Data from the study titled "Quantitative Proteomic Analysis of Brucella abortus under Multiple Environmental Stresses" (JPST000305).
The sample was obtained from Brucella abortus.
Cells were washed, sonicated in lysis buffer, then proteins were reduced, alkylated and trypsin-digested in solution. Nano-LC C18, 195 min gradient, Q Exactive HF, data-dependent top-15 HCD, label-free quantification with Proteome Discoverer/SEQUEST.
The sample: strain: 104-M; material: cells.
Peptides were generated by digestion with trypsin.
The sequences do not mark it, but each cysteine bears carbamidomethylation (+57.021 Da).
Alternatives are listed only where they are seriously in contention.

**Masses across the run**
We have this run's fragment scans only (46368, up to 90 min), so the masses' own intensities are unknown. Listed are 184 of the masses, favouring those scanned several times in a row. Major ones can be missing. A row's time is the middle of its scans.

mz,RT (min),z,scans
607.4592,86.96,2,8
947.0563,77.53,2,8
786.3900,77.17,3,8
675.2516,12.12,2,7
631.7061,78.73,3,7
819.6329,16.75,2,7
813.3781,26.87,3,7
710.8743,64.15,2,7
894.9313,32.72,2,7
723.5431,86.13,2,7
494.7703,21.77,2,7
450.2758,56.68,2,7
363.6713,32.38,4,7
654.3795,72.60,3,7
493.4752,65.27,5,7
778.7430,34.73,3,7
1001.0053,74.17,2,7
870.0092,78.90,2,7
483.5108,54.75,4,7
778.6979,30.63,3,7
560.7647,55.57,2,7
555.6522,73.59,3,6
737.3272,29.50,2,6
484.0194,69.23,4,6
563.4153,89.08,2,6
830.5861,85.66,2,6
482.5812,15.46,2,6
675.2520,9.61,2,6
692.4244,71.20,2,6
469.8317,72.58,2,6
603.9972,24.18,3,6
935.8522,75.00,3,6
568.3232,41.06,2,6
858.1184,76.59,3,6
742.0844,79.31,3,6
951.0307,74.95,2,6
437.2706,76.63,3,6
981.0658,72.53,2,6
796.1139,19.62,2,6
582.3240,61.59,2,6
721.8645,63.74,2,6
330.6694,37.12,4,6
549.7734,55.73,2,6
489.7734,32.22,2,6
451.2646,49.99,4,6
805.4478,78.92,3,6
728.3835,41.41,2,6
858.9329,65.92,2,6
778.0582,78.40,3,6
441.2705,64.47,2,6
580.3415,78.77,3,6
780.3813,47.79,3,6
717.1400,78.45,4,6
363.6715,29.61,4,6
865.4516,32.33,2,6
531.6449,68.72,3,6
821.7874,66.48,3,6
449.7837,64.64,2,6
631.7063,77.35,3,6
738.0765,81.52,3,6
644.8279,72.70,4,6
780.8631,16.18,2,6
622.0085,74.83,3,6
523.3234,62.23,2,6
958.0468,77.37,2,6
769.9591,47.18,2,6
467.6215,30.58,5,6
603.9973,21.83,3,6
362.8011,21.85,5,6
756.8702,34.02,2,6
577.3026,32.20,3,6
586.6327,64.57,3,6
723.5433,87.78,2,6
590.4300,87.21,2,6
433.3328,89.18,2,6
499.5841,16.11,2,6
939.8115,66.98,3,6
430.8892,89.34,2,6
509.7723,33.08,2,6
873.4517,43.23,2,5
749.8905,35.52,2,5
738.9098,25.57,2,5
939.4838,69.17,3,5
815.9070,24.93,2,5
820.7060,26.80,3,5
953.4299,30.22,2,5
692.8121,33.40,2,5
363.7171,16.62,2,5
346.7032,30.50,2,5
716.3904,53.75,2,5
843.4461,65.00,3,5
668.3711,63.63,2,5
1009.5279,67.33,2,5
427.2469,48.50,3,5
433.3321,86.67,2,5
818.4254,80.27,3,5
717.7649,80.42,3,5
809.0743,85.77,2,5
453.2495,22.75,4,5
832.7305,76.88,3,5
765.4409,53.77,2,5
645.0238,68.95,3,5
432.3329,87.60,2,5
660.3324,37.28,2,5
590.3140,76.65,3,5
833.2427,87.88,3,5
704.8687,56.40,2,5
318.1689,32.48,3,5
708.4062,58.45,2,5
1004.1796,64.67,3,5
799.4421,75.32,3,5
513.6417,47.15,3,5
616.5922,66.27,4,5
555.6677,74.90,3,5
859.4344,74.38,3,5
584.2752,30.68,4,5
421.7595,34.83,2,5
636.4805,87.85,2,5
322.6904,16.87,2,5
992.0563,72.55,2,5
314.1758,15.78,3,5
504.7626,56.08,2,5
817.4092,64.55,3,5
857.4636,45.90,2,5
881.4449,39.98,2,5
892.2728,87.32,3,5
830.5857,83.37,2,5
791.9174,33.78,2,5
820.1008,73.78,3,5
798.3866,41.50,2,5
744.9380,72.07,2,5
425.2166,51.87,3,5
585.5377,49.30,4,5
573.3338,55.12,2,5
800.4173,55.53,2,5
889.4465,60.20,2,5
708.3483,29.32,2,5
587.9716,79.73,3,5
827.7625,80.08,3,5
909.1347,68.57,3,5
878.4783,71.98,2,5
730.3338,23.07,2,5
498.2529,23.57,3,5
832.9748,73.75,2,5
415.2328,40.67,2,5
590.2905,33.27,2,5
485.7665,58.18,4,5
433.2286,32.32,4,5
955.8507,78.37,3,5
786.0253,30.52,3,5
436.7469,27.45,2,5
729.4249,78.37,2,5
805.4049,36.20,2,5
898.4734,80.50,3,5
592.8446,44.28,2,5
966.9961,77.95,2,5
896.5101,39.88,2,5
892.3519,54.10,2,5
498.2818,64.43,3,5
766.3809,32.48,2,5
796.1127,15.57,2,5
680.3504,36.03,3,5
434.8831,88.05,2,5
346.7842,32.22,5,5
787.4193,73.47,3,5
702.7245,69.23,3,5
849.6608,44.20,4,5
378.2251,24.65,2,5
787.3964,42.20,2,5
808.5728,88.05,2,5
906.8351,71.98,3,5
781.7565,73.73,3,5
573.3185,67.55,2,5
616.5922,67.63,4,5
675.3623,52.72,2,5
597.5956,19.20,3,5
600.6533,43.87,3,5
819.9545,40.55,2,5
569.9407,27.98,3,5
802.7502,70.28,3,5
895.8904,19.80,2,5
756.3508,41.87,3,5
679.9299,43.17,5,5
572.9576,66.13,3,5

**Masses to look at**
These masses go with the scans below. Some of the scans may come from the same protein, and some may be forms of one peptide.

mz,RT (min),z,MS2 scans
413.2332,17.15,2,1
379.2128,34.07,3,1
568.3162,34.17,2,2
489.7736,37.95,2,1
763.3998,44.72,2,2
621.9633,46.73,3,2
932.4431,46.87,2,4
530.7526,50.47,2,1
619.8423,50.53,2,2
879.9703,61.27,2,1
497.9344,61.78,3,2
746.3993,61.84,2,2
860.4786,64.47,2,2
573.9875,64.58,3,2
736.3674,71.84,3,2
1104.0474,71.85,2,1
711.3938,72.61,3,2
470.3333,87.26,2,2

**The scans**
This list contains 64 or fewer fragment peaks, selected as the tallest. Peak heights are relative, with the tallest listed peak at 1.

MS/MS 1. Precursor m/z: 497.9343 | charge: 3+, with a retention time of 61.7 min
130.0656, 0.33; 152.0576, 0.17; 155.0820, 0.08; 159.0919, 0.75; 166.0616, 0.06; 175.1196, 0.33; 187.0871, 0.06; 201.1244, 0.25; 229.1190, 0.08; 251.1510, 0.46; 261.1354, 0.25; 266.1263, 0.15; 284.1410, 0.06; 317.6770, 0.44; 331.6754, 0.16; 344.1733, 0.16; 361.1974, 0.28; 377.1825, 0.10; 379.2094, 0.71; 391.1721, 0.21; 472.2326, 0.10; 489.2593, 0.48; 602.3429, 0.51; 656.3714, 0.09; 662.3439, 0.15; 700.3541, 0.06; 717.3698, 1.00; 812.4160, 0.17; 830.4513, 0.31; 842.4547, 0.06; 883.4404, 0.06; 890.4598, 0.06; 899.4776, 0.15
Plausible peptides:
1. IHQPWLDLQWR	99%
Labelled peaks: immonium W 159.0919; y1+ 175.1196; internal LD-CO 201.1244; internal LD 229.1190; b2+ 251.1510; internal HQ 266.1263; internal PW 284.1410; b5++ 331.6754; y2-NH3+ 344.1733; y2+ 361.1974; b3+ 379.2094; y3-NH3+ 472.2326; y3+ 489.2593; y4+ 602.3429; b5+ 662.3439; y5+ 717.3698; y6+ 830.4513; b7+ 890.4598

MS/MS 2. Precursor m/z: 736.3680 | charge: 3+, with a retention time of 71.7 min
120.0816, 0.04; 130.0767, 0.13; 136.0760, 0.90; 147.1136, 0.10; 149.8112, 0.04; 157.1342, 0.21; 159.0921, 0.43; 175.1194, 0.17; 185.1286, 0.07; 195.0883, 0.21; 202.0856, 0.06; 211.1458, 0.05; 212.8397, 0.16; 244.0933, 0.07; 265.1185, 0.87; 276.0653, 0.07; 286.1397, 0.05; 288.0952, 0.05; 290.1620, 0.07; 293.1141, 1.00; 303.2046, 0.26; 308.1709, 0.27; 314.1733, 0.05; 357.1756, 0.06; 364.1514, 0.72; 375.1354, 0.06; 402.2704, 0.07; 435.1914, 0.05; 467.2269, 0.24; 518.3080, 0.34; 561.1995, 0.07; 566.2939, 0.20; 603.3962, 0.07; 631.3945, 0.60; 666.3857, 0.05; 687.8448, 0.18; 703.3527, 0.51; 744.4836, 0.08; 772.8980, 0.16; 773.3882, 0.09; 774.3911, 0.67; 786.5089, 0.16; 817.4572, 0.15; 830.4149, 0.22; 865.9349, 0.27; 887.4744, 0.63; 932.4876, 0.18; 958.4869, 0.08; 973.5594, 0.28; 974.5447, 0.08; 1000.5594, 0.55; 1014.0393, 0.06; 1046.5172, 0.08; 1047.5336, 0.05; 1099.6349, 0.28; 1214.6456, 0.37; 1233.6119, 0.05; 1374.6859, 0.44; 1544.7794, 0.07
Plausible peptides:
1. YEAIADGLCDVLLAHVYER	99%
Labelled peaks: immonium Y 136.0760; internal AI-CO 157.1342; y1+ 175.1194; internal AI 185.1286; internal ADG 244.0933; a2+ 265.1185; internal CD 276.0653; internal DGL 286.1397; b2+ 293.1141; internal EAI 314.1733; internal IADG 357.1756; b3+ 364.1514; internal CDV 375.1354; y3+ 467.2269; y4+ 566.2939; y11++ 687.8448; y5+ 703.3527; y13++ 772.8980; y6+ 774.3911; y14++ 830.4149; y15++ 865.9349; y7+ 887.4744; y8+ 1000.5594; y9+ 1099.6349; y10+ 1214.6456; y11+ 1374.6859; y13+ 1544.7794
Likely interfering peptide: HGLPLILGGDWNDGMNLVGVK (3+, m/z 735.72): y1+ 147.1136; b2+ 195.0883; y3+ 303.2046; b3+ 308.1709; y4+ 402.2704; b5+ 518.3080; b6+ 631.3945; y8+ 817.4572; y9+ 932.4876

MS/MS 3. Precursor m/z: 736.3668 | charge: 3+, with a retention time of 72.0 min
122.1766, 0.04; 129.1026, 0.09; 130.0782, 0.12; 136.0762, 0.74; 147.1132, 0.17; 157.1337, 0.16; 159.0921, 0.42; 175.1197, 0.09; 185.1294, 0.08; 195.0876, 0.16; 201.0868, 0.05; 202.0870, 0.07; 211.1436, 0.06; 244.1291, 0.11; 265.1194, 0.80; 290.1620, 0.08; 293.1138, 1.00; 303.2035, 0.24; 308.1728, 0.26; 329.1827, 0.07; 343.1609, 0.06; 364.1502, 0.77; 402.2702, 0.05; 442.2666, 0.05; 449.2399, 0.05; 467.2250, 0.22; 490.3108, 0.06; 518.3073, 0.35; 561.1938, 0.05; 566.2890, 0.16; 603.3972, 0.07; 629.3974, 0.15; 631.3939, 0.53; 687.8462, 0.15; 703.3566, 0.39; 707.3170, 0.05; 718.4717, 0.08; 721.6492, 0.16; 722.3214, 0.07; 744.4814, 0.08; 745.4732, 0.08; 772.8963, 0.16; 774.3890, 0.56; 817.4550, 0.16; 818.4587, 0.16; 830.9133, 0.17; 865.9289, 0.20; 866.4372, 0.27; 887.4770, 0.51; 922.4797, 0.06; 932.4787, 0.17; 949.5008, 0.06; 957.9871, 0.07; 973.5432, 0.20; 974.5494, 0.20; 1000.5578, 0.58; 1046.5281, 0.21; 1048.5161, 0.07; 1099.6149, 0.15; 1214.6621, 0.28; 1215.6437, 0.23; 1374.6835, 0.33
The same precursor as scan 2 and at about the same time. Recurring here: that scan's y7+, y8+, y9+, y10+, y11+, y11++, y13++ and y15++.
Plausible peptides:
1. YEAIADGLCDVLLAHVYER	99%
Labelled peaks: immonium Y 136.0762; internal AI-CO 157.1337; y1+ 175.1197; internal AI 185.1294; internal EA 201.0868; a2+ 265.1194; b2+ 293.1138; b3+ 364.1502; y3+ 467.2250; y4+ 566.2890; y11++ 687.8462; y5+ 703.3566; y13++ 772.8963; y6+ 774.3890; y15++ 865.9289; y15++ isotope 866.4372; y7+ 887.4770; y16++ 922.4797; y17++ 957.9871; y8+ 1000.5578; y9+ 1099.6149; y10+ 1214.6621; y11+ 1374.6835
Likely interfering peptide: HGLPLILGGDWNDGMNLVGVK (3+, m/z 735.72): y1+ 147.1132; b2+ 195.0876; y3+ 303.2035; b3+ 308.1728; y4+ 402.2702; b5+ 518.3073; y6+ 629.3974; b6+ 631.3939; b7+ 744.4814; y8+ 817.4550; b10+ 973.5432; y10+ 1046.5281

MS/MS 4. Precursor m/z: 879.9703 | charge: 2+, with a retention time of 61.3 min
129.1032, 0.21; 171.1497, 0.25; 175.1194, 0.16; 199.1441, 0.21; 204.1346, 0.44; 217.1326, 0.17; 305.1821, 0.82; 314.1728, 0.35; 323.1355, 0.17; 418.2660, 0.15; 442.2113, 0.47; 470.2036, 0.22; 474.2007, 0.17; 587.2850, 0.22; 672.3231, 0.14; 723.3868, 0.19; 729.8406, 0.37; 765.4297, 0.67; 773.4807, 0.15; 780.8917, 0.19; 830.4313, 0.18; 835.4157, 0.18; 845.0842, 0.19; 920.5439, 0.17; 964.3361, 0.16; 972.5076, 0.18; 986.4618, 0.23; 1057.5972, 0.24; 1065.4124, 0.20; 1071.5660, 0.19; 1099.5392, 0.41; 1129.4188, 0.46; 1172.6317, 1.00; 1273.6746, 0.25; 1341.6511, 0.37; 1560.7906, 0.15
Plausible peptides:
1. VVDATTDHFILEITGK	99%
Labelled peaks: y1-H2O+ 129.1032; a2+ 171.1497; b2+ 199.1441; y2+ 204.1346; y3+ 305.1821; b3+ 314.1728; y4+ 418.2660; y13++ 723.3868; y7+ 773.4807; y14++ 780.8917; y15++ 830.4313; y8+ 920.5439; b9+ 986.4618; y9+ 1057.5972; b10+ 1099.5392; y10+ 1172.6317; y11+ 1273.6746; b12+ 1341.6511; y14+ 1560.7906

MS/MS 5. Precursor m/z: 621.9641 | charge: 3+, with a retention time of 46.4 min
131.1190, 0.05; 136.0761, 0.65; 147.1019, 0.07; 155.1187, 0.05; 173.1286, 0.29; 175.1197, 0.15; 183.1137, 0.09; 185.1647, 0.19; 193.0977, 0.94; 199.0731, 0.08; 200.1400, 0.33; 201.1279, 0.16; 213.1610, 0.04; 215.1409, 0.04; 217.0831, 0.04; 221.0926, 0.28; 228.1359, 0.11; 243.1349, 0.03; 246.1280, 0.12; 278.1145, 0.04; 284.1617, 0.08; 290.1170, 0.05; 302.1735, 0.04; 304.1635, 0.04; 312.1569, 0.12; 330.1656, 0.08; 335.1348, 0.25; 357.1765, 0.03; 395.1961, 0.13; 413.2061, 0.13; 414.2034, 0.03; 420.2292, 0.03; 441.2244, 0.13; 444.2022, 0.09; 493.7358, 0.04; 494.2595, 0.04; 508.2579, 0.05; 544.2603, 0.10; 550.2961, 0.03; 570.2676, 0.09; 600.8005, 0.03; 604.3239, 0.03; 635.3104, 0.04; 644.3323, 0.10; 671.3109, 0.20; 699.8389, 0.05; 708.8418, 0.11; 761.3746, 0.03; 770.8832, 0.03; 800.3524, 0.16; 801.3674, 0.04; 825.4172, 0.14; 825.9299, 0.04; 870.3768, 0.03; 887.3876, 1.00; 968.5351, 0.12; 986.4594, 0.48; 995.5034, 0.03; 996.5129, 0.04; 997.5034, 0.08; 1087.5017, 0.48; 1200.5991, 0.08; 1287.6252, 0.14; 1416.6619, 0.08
Plausible peptides:
1. GYNIESLTVSETEHER	99%
Labelled peaks: immonium Y 136.0761; y1+ 175.1197; a2+ 193.0977; internal ES-H2O 199.0731; internal NI-CO 200.1400; internal LT 215.1409; internal ES 217.0831; b2+ 221.0926; internal NI 228.1359; internal IE 243.1349; internal YN 278.1145; internal SLT-H2O 284.1617; internal SLT 302.1735; y2+ 304.1635; internal IES-H2O 312.1569; internal IES 330.1656; b3+ 335.1348; internal NIE 357.1765; y3+ 441.2244; y7++ 444.2022; y8++ 493.7358; y9++ 544.2603; y4+ 570.2676; y10++ 600.8005; y11-H2O++ 635.3104; y5+ 671.3109; y12-H2O++ 699.8389; y12++ 708.8418; y6+ 800.3524; y7-NH3+ 870.3768; y7+ 887.3876; y8+ 986.4594; y9+ 1087.5017; y10+ 1200.5991; y11+ 1287.6252; y12+ 1416.6619

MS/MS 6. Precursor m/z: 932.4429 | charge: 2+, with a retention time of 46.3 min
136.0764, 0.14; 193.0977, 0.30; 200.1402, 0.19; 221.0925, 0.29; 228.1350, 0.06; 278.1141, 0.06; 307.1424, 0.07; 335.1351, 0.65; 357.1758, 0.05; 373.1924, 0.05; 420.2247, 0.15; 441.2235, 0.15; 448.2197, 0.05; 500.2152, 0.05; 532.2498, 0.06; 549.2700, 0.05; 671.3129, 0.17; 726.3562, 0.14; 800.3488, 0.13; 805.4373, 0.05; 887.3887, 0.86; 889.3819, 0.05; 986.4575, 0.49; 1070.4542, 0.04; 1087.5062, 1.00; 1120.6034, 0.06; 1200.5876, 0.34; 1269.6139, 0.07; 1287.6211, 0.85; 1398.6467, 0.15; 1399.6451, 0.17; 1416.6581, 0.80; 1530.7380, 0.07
The same neutral mass as scan 5, in a different charge state and at about the same time. Shared peaks include scan 5's y5+, y6+, y7+, y8+, y9+, y10+, y11+ and y12+.
Plausible peptides:
1. GYNIESLTVSETEHER	99%
Labelled peaks: immonium Y 136.0764; a2+ 193.0977; internal NI-CO 200.1402; b2+ 221.0925; internal NI 228.1350; internal YN 278.1141; a3+ 307.1424; b3+ 335.1351; internal NIE 357.1758; a4+ 420.2247; y3+ 441.2235; b4+ 448.2197; y5+ 671.3129; y6+ 800.3488; y7+ 887.3887; y8+ 986.4575; y9+ 1087.5062; y10+ 1200.5876; y11-H2O+ 1269.6139; y11+ 1287.6211; y12-H2O+ 1398.6467; y12-NH3+ 1399.6451; y12+ 1416.6581

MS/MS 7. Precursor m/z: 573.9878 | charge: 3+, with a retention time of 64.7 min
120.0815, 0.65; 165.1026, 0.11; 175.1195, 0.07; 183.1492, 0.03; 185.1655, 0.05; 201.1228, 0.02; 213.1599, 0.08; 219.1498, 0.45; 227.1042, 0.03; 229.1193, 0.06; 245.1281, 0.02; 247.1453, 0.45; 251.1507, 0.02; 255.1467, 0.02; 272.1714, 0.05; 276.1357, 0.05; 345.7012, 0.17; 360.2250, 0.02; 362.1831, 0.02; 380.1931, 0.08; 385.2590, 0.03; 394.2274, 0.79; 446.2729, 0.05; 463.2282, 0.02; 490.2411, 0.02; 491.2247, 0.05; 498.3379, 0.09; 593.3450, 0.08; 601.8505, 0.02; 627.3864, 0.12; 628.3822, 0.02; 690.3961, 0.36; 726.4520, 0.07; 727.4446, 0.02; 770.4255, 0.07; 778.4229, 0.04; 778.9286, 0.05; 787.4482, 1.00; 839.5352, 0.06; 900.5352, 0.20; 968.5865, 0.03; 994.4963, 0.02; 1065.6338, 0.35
Plausible peptides:
1. FQELHPELVELLPR	99%
Labelled peaks: immonium F 120.0815; y1+ 175.1195; y2-NH3+ 255.1467; y2+ 272.1714; b2+ 276.1357; internal ELH-H2O 362.1831; internal ELH 380.1931; y3+ 385.2590; y4+ 498.3379; y10-NH3++ 593.3450; y10++ 601.8505; y5+ 627.3864; y6+ 726.4520; y13-NH3++ 778.4229; y13-NH3++ isotope 778.9286; y7+ 839.5352; y8+ 968.5865; b8+ 994.4963; y9+ 1065.6338
Likely interfering peptide: FVIPPFTAVR (2+, m/z 573.84): b2+ 247.1453; y4+ 446.2729; y6+ 690.3961; y7+ 787.4482; y8+ 900.5352

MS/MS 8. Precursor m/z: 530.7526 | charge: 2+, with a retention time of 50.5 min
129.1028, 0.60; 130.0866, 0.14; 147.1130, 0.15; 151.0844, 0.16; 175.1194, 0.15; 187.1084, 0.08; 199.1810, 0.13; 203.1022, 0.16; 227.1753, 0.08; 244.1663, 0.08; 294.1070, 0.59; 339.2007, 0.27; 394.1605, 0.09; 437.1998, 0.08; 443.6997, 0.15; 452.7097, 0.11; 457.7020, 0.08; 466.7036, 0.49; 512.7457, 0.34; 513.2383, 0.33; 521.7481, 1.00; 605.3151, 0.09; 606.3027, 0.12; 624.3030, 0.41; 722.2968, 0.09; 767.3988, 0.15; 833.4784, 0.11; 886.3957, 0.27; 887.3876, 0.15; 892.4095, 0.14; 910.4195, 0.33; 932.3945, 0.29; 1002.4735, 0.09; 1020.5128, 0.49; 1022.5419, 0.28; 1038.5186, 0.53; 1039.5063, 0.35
Plausible peptides: no reliable match

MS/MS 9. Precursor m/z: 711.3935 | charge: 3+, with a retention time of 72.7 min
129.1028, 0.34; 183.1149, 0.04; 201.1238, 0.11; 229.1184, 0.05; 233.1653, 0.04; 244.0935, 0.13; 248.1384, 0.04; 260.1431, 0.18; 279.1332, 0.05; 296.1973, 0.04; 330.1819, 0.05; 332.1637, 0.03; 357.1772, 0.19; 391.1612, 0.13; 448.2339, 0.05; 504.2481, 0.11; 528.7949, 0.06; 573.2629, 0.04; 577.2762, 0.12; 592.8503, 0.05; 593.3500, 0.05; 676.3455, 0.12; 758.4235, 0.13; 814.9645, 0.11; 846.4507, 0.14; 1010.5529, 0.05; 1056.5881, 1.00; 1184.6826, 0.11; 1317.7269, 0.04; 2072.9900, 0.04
Plausible peptides:
1. IDQFISIMKPLGLVEICR	99%
Labelled peaks: a2+ 201.1238; b2+ 229.1184; internal DQ 244.0935; internal MK 260.1431; internal SIM 332.1637; b3+ 357.1772; internal DQF 391.1612; y3+ 448.2339; b4+ 504.2481; y9++ 528.7949; y4+ 577.2762; y10++ 592.8503; y10++ isotope 593.3500; y5+ 676.3455; y13++ 758.4235; y14++ 814.9645; y7+ 846.4507; y9+ 1056.5881; y10+ 1184.6826

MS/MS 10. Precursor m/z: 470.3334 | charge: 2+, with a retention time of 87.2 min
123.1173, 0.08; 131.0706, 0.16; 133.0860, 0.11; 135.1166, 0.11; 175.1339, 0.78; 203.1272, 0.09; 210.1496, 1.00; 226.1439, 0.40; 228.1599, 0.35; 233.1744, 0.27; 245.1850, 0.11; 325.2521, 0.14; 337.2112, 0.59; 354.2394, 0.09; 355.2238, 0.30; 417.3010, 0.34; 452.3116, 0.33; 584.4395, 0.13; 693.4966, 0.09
Plausible peptides: no confident match

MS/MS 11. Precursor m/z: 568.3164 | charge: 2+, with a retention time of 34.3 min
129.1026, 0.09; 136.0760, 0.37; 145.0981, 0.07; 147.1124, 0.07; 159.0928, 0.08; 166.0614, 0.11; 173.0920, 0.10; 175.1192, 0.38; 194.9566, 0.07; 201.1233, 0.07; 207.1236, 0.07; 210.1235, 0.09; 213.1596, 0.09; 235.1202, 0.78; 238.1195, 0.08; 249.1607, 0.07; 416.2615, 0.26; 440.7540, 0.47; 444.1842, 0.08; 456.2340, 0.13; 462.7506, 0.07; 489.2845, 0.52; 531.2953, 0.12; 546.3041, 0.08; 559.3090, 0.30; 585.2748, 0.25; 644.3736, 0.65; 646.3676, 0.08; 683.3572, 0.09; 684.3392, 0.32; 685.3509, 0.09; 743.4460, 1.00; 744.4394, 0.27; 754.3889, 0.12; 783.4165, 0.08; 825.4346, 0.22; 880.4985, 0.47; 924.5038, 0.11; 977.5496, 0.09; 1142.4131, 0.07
Plausible peptides:
1. GTPHVLDQIR	99%
Labelled peaks: y1+ 175.1192; internal PH-CO 207.1236; internal VL 213.1596; internal PH 235.1202; b3-H2O+ 238.1195; y3+ 416.2615; y7++ 440.7540; y8++ 489.2845; y4+ 531.2953; precursor-H2O++ 559.3090; y5+ 644.3736; y6+ 743.4460; y7+ 880.4985; y8+ 977.5496

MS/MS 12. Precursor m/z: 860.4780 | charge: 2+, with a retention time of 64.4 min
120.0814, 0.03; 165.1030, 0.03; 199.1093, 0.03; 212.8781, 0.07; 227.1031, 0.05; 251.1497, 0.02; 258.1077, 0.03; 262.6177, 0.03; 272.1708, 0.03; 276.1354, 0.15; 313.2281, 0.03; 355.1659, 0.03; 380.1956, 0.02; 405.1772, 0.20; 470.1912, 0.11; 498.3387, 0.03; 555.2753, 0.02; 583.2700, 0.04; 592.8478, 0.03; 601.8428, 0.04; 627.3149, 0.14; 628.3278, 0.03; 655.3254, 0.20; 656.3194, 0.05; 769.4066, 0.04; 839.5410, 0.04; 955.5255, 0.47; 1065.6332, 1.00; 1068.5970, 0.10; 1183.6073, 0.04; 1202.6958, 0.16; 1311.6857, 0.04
The same neutral mass as scan 7, in a different charge state and at about the same time. Recurring here: that scan's b2+, y2+, y4+, y7+, y9+ and y10++.
Plausible peptides:
1. FQELHPELVELLPR	99%
Labelled peaks: immonium F 120.0814; internal PE-CO 199.1093; internal PE 227.1031; internal LH 251.1497; internal QE 258.1077; y2+ 272.1708; b2+ 276.1354; internal ELH 380.1956; b3+ 405.1772; y4+ 498.3387; y10-H2O++ 592.8478; y10++ 601.8428; b5+ 655.3254; y7+ 839.5410; y9+ 1065.6332; y10+ 1202.6958

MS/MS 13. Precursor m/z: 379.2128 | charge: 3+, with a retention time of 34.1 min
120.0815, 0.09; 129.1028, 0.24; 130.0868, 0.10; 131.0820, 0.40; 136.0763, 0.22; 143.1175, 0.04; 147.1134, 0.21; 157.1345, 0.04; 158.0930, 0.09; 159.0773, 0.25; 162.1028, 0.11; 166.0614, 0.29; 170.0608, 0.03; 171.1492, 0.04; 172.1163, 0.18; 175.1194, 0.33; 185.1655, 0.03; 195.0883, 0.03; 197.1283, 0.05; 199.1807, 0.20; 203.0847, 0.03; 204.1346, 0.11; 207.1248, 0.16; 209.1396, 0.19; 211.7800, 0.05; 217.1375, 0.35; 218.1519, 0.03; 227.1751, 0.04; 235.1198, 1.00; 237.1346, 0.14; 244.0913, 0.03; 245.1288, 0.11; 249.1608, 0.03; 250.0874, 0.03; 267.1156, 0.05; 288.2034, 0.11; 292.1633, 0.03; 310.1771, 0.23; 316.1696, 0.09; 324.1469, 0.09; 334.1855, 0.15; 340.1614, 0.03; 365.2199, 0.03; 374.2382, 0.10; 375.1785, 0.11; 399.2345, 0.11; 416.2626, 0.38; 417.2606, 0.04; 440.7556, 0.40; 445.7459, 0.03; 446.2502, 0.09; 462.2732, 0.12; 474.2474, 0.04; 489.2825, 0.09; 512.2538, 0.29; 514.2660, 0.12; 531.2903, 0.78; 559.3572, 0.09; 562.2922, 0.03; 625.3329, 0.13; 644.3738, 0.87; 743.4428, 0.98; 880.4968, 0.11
The same neutral mass as scan 11, at another charge and at about the same time. Recurring here: scan 11's y1+, y3+, y4+, y5+, y6+, y7+, y7++ and y8++.
Plausible peptides:
1. GTPHVLDQIR	99%
Labelled peaks: a2+ 131.0820; y1-NH3+ 158.0930; b2+ 159.0773; y1+ 175.1194; internal PH-CO 207.1248; internal HV-CO 209.1396; internal PH 235.1198; internal HV 237.1346; internal DQ 244.0913; y2+ 288.2034; internal PHV 334.1855; b4-H2O+ 375.1785; y3-NH3+ 399.2345; y3+ 416.2626; y7++ 440.7556; b5-H2O+ 474.2474; y8++ 489.2825; y4-NH3+ 514.2660; y4+ 531.2903; y5+ 644.3738; y6+ 743.4428; y7+ 880.4968

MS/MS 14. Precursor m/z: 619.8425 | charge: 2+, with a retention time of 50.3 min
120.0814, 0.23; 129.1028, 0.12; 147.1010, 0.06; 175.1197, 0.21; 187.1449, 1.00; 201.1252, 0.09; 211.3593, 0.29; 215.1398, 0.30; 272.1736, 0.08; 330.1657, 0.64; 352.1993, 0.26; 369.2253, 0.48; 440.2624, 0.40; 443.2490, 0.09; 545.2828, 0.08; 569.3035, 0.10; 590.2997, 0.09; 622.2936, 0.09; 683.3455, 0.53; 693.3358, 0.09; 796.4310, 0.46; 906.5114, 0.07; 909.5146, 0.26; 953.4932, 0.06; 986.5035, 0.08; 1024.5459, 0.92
Plausible peptides:
1. TLDLLNEAPPR	99%
Labelled peaks: y1+ 175.1197; a2+ 187.1449; b2+ 215.1398; y2+ 272.1736; b3+ 330.1657; y3-NH3+ 352.1993; y3+ 369.2253; y4+ 440.2624; b4+ 443.2490; y5+ 569.3035; y6+ 683.3455; y7+ 796.4310; y8+ 909.5146; y9+ 1024.5459

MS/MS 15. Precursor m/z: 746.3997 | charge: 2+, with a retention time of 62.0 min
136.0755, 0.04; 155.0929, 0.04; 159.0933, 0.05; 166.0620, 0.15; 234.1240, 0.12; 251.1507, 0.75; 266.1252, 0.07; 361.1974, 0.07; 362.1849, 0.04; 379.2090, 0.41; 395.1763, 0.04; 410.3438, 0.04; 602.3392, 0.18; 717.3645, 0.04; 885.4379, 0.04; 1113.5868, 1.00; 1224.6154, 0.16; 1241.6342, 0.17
The same neutral mass as scan 1, in a different charge state and at about the same time. The peaks in common include scan 1's b2+, b3+, y2+, y4+ and y5+.
Plausible peptides:
1. IHQPWLDLQWR	99%
Labelled peaks: immonium W 159.0933; b2+ 251.1507; internal HQ 266.1252; y2+ 361.1974; b3-NH3+ 362.1849; b3+ 379.2090; y4+ 602.3392; y5+ 717.3645; y8+ 1113.5868; y9-NH3+ 1224.6154; y9+ 1241.6342

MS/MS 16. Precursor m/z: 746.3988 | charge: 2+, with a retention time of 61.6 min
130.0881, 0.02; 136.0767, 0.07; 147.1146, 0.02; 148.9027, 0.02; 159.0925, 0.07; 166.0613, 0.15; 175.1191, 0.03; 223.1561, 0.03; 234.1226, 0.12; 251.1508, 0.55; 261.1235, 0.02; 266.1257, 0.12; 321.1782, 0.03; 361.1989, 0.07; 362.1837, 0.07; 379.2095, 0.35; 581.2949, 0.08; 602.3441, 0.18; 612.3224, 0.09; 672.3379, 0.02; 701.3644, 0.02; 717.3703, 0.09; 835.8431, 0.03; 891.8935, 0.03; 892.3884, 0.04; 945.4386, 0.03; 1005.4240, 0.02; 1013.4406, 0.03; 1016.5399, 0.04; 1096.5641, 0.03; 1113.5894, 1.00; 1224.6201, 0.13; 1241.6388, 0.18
Same precursor as scan 15 and at about the same time. Shared peaks include scan 15's b2+, b3+, y2+, y4+, y5+, y8+ and y9+.
Plausible peptides:
1. IHQPWLDLQWR	99%
Labelled peaks: immonium W 159.0925; y1+ 175.1191; a2+ 223.1561; b2+ 251.1508; internal HQ 266.1257; y2+ 361.1989; b3-NH3+ 362.1837; b3+ 379.2095; y4+ 602.3441; y9-H2O++ 612.3224; y5+ 717.3703; y7+ 1016.5399; y8-NH3+ 1096.5641; y8+ 1113.5894; y9-NH3+ 1224.6201; y9+ 1241.6388

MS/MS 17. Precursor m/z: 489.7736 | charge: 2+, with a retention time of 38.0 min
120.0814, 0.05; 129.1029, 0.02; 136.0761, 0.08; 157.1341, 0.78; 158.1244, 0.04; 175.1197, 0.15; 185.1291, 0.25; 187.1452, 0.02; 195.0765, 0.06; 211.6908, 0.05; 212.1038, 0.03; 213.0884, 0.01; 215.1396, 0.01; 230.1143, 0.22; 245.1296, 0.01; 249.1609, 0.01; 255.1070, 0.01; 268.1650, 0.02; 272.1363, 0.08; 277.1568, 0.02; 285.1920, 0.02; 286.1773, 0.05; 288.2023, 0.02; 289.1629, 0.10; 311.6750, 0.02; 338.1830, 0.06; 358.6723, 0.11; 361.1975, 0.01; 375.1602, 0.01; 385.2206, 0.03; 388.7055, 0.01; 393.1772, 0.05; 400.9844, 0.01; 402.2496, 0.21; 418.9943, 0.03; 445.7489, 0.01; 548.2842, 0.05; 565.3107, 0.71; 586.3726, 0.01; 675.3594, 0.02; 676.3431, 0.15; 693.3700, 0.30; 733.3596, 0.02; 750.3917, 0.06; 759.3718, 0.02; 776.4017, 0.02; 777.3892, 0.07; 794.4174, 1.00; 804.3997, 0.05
Plausible peptides:
1. AITQYLNR	99%
Labelled peaks: immonium Y 136.0761; a2+ 157.1341; y1+ 175.1197; b2+ 185.1291; internal IT-CO 187.1452; internal TQ-H2O 212.1038; internal IT 215.1396; internal TQ 230.1143; internal YL-CO 249.1609; b3-H2O+ 268.1650; y2-NH3+ 272.1363; internal YL 277.1568; b3+ 286.1773; y2+ 289.1629; y3-NH3+ 385.2206; y6-H2O++ 388.7055; internal TQY 393.1772; y3+ 402.2496; y4-NH3+ 548.2842; y4+ 565.3107; y5-NH3+ 676.3431; y5+ 693.3700; y6-H2O+ 776.4017; y6-NH3+ 777.3892; y6+ 794.4174

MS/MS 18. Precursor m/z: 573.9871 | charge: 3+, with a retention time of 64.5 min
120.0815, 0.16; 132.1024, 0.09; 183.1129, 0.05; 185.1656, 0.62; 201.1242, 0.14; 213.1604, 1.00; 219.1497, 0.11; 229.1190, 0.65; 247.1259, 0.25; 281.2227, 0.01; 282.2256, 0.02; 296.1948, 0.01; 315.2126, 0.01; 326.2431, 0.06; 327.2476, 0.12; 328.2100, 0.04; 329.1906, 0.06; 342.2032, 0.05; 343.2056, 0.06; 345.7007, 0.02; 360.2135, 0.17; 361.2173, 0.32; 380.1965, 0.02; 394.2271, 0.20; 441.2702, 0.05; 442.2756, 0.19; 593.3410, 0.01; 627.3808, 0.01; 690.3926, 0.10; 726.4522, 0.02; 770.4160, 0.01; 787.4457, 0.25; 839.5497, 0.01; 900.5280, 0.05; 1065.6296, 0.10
Same precursor as scan 7 and at about the same time. Recurring here: that scan's y5+, y6+, y7+ and y9+.
Plausible peptides:
1. FQELHPELVELLPR	90%
Labelled peaks: immonium F 120.0815; y10-NH3++ 593.3410; y5+ 627.3808; y6+ 726.4522; y7+ 839.5497; y9+ 1065.6296

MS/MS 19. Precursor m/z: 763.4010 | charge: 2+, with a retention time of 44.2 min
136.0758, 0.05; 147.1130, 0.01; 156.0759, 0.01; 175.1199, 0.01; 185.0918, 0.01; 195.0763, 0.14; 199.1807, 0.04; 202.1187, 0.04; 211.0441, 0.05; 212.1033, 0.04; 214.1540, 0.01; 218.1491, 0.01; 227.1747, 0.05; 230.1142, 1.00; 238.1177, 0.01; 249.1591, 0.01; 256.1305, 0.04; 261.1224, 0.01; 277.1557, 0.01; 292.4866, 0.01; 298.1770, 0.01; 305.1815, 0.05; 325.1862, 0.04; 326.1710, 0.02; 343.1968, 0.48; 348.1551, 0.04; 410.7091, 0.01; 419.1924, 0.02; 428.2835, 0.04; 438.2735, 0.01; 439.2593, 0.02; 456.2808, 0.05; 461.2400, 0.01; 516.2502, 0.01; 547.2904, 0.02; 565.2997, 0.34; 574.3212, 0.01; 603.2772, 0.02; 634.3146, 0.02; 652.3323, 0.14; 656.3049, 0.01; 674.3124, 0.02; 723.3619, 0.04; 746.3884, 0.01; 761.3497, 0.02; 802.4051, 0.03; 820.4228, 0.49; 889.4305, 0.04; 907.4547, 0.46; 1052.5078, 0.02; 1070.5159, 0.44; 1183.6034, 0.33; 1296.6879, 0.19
Plausible peptides:
1. TQILYSPASPYSAK	99%
Labelled peaks: immonium Y 136.0758; y1+ 147.1130; internal SP 185.0918; internal IL-CO 199.1807; a2+ 202.1187; b2-H2O+ 212.1033; y2+ 218.1491; internal IL 227.1747; b2+ 230.1142; internal SPA-H2O 238.1177; internal LY-CO 249.1591; internal SPA 256.1305; internal PY 261.1224; internal LY 277.1557; y3+ 305.1815; b3-H2O+ 325.1862; b3-NH3+ 326.1710; b3+ 343.1968; internal YSP 348.1551; y8++ 410.7091; internal YSPA 419.1924; b4-H2O+ 438.2735; b4-NH3+ 439.2593; b4+ 456.2808; internal LYSP 461.2400; y5-H2O+ 547.2904; y5+ 565.2997; internal PASPYS 603.2772; y6-H2O+ 634.3146; y6+ 652.3323; y7+ 723.3619; y8-H2O+ 802.4051; y8+ 820.4228; y9+ 907.4547; y10-H2O+ 1052.5078; y10+ 1070.5159; y11+ 1183.6034; y12+ 1296.6879

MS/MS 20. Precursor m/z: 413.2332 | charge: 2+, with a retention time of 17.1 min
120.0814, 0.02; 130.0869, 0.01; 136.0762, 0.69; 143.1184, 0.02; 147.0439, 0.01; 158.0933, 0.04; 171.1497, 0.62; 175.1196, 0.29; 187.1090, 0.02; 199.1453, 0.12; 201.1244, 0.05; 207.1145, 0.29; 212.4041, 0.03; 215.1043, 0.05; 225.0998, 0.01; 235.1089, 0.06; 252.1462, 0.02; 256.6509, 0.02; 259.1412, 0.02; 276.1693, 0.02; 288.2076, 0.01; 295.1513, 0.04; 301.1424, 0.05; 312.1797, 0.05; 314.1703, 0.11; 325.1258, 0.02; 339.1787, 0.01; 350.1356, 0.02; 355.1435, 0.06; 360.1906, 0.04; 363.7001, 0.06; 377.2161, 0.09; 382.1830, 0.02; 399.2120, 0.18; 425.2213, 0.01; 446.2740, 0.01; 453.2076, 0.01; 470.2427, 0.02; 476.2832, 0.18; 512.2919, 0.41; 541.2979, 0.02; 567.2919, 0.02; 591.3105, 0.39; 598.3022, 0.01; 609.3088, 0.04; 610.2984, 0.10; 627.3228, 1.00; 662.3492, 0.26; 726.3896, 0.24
Plausible peptides:
1. VVDLSHR	99%
Labelled peaks: y1-NH3+ 158.0933; a2+ 171.1497; y1+ 175.1196; internal VD-CO 187.1090; b2+ 199.1453; internal LS 201.1244; internal VD 215.1043; internal SH 225.0998; y4++ 256.6509; y2-NH3+ 295.1513; y2+ 312.1797; b3+ 314.1703; y6++ 363.7001; y3-NH3+ 382.1830; y3+ 399.2120; internal DLSH 453.2076; y4+ 512.2919; y5-H2O+ 609.3088; y5-NH3+ 610.2984; y5+ 627.3228; y6+ 726.3896
Likely interfering peptide: YADVTTR (2+, m/z 413.21): b2+ 235.1089; y2+ 276.1693; b3+ 350.1356; y3+ 377.2161; y4+ 476.2832; y5+ 591.3105; y6+ 662.3492

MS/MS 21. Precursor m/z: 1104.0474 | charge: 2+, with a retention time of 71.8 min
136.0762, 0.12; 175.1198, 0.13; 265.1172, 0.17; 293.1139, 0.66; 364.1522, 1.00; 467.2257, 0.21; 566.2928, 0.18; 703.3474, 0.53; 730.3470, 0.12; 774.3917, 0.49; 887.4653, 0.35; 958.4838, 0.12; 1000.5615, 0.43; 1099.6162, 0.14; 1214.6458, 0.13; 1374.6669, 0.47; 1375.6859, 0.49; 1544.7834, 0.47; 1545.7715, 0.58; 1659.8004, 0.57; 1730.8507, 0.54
The same neutral mass as scan 3, at another charge and at about the same time. The peaks in common include scan 3's y4+, y5+, y6+, y7+, y8+, y9+, y10+ and y11+.
Plausible peptides:
1. YEAIADGLCDVLLAHVYER	99%
Labelled peaks: immonium Y 136.0762; y1+ 175.1198; a2+ 265.1172; b2+ 293.1139; b3+ 364.1522; y3+ 467.2257; y4+ 566.2928; y5+ 703.3474; y6+ 774.3917; y7+ 887.4653; y8+ 1000.5615; y9+ 1099.6162; y10+ 1214.6458; y11+ 1374.6669; y13+ 1544.7834; y14+ 1659.8004; y15+ 1730.8507

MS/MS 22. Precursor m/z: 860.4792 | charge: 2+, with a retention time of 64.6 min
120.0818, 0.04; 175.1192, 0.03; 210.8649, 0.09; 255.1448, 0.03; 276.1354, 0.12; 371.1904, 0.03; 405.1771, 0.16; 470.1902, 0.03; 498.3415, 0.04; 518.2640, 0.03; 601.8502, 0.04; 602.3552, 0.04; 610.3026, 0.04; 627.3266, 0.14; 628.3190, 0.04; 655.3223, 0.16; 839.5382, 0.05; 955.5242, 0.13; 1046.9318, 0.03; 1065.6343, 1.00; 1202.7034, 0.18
Same neutral mass as scan 7, at another charge and at about the same time. Recurring here: that scan's b2+, y1+, y4+, y7+, y9+ and y10++.
Plausible peptides:
1. FQELHPELVELLPR	99%
Labelled peaks: immonium F 120.0818; y1+ 175.1192; y2-NH3+ 255.1448; b2+ 276.1354; b3+ 405.1771; y4+ 498.3415; b4+ 518.2640; y10++ 601.8502; y10++ isotope 602.3552; a5+ 627.3266; b5+ 655.3223; y7+ 839.5382; y9+ 1065.6343; y10+ 1202.7034

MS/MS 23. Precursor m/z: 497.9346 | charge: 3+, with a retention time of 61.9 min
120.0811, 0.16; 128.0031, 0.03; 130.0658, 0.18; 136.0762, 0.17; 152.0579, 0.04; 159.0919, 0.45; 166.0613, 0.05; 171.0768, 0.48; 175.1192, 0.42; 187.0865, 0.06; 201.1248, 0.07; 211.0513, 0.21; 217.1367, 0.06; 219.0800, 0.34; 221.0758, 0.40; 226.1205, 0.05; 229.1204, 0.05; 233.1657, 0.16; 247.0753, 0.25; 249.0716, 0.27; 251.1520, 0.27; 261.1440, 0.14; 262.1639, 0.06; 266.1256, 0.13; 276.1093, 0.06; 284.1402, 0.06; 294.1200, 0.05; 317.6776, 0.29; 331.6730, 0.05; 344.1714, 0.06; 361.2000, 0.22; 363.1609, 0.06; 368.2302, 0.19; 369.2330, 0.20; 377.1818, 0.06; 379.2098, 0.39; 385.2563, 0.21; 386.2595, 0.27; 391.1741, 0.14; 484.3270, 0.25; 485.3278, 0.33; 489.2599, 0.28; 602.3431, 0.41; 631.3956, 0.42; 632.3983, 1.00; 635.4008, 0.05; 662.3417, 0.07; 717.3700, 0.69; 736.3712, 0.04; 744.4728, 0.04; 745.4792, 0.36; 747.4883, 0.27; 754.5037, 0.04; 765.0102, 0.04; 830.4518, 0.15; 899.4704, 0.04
Same precursor as scan 1 and at about the same time. Recurring here: scan 1's b5+, b5++, y1+, y2+, y3+, y4+, y5+ and y6+.
Plausible peptides:
1. IHQPWLDLQWR	99%
Labelled peaks: immonium W 159.0919; y1+ 175.1192; b2+ 251.1520; b5++ 331.6730; y2-NH3+ 344.1714; y2+ 361.2000; b3+ 379.2098; y3+ 489.2599; y4+ 602.3431; b5+ 662.3417; y5+ 717.3700; y6+ 830.4518

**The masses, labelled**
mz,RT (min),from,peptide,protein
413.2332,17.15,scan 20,VVDLSHR,ilvN
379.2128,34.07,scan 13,GTPHVLDQIR,ilvN
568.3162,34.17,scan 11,GTPHVLDQIR,ilvN
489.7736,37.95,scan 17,AITQYLNR,Glutathione S-transferase family protein (Q57E38)
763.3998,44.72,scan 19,TQILYSPASPYSAK,Glutathione S-transferase family protein (Q57E38)
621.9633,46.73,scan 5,GYNIESLTVSETEHER,ilvN
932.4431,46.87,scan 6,GYNIESLTVSETEHER,ilvN
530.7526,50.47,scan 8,unlabelled,-
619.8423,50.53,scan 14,TLDLLNEAPPR,Glutathione S-transferase family protein (Q57E38)
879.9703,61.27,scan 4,VVDATTDHFILEITGK,ilvN
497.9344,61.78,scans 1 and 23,IHQPWLDLQWR,Glutathione S-transferase family protein (Q57E38)
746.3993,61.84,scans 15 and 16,IHQPWLDLQWR,Glutathione S-transferase family protein (Q57E38)
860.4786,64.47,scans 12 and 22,FQELHPELVELLPR,Glutathione S-transferase family protein (Q57E38)
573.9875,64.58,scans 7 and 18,FQELHPELVELLPR,Glutathione S-transferase family protein (Q57E38)
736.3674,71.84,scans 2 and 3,YEAIADGLCDVLLAHVYER,Glutathione S-transferase family protein (Q57E38)
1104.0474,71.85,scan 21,YEAIADGLCDVLLAHVYER,Glutathione S-transferase family protein (Q57E38)
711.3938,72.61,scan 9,IDQFISIMKPLGLVEICR,ilvN
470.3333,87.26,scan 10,unlabelled,-

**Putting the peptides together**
- Scans 1, 2, 3, 7, 12, 14, 15, 16, 17, 18, 19, 21, 22 and 23: 6 peptides of Glutathione S-transferase family protein (BruAb1_0721, Q57E38). These scans cover residues 2-15, 66-73, 93-111, 119-129, 134-144 and 185-198 of its 199 residues.
- Scans 4, 5, 6, 9, 11, 13 and 20: 5 peptides of Acetolactate synthase small subunit (ilvN, Q57CB9). These scans cover residues 48-63, 74-83, 95-101, 141-156 and 160-177 of its 190 residues.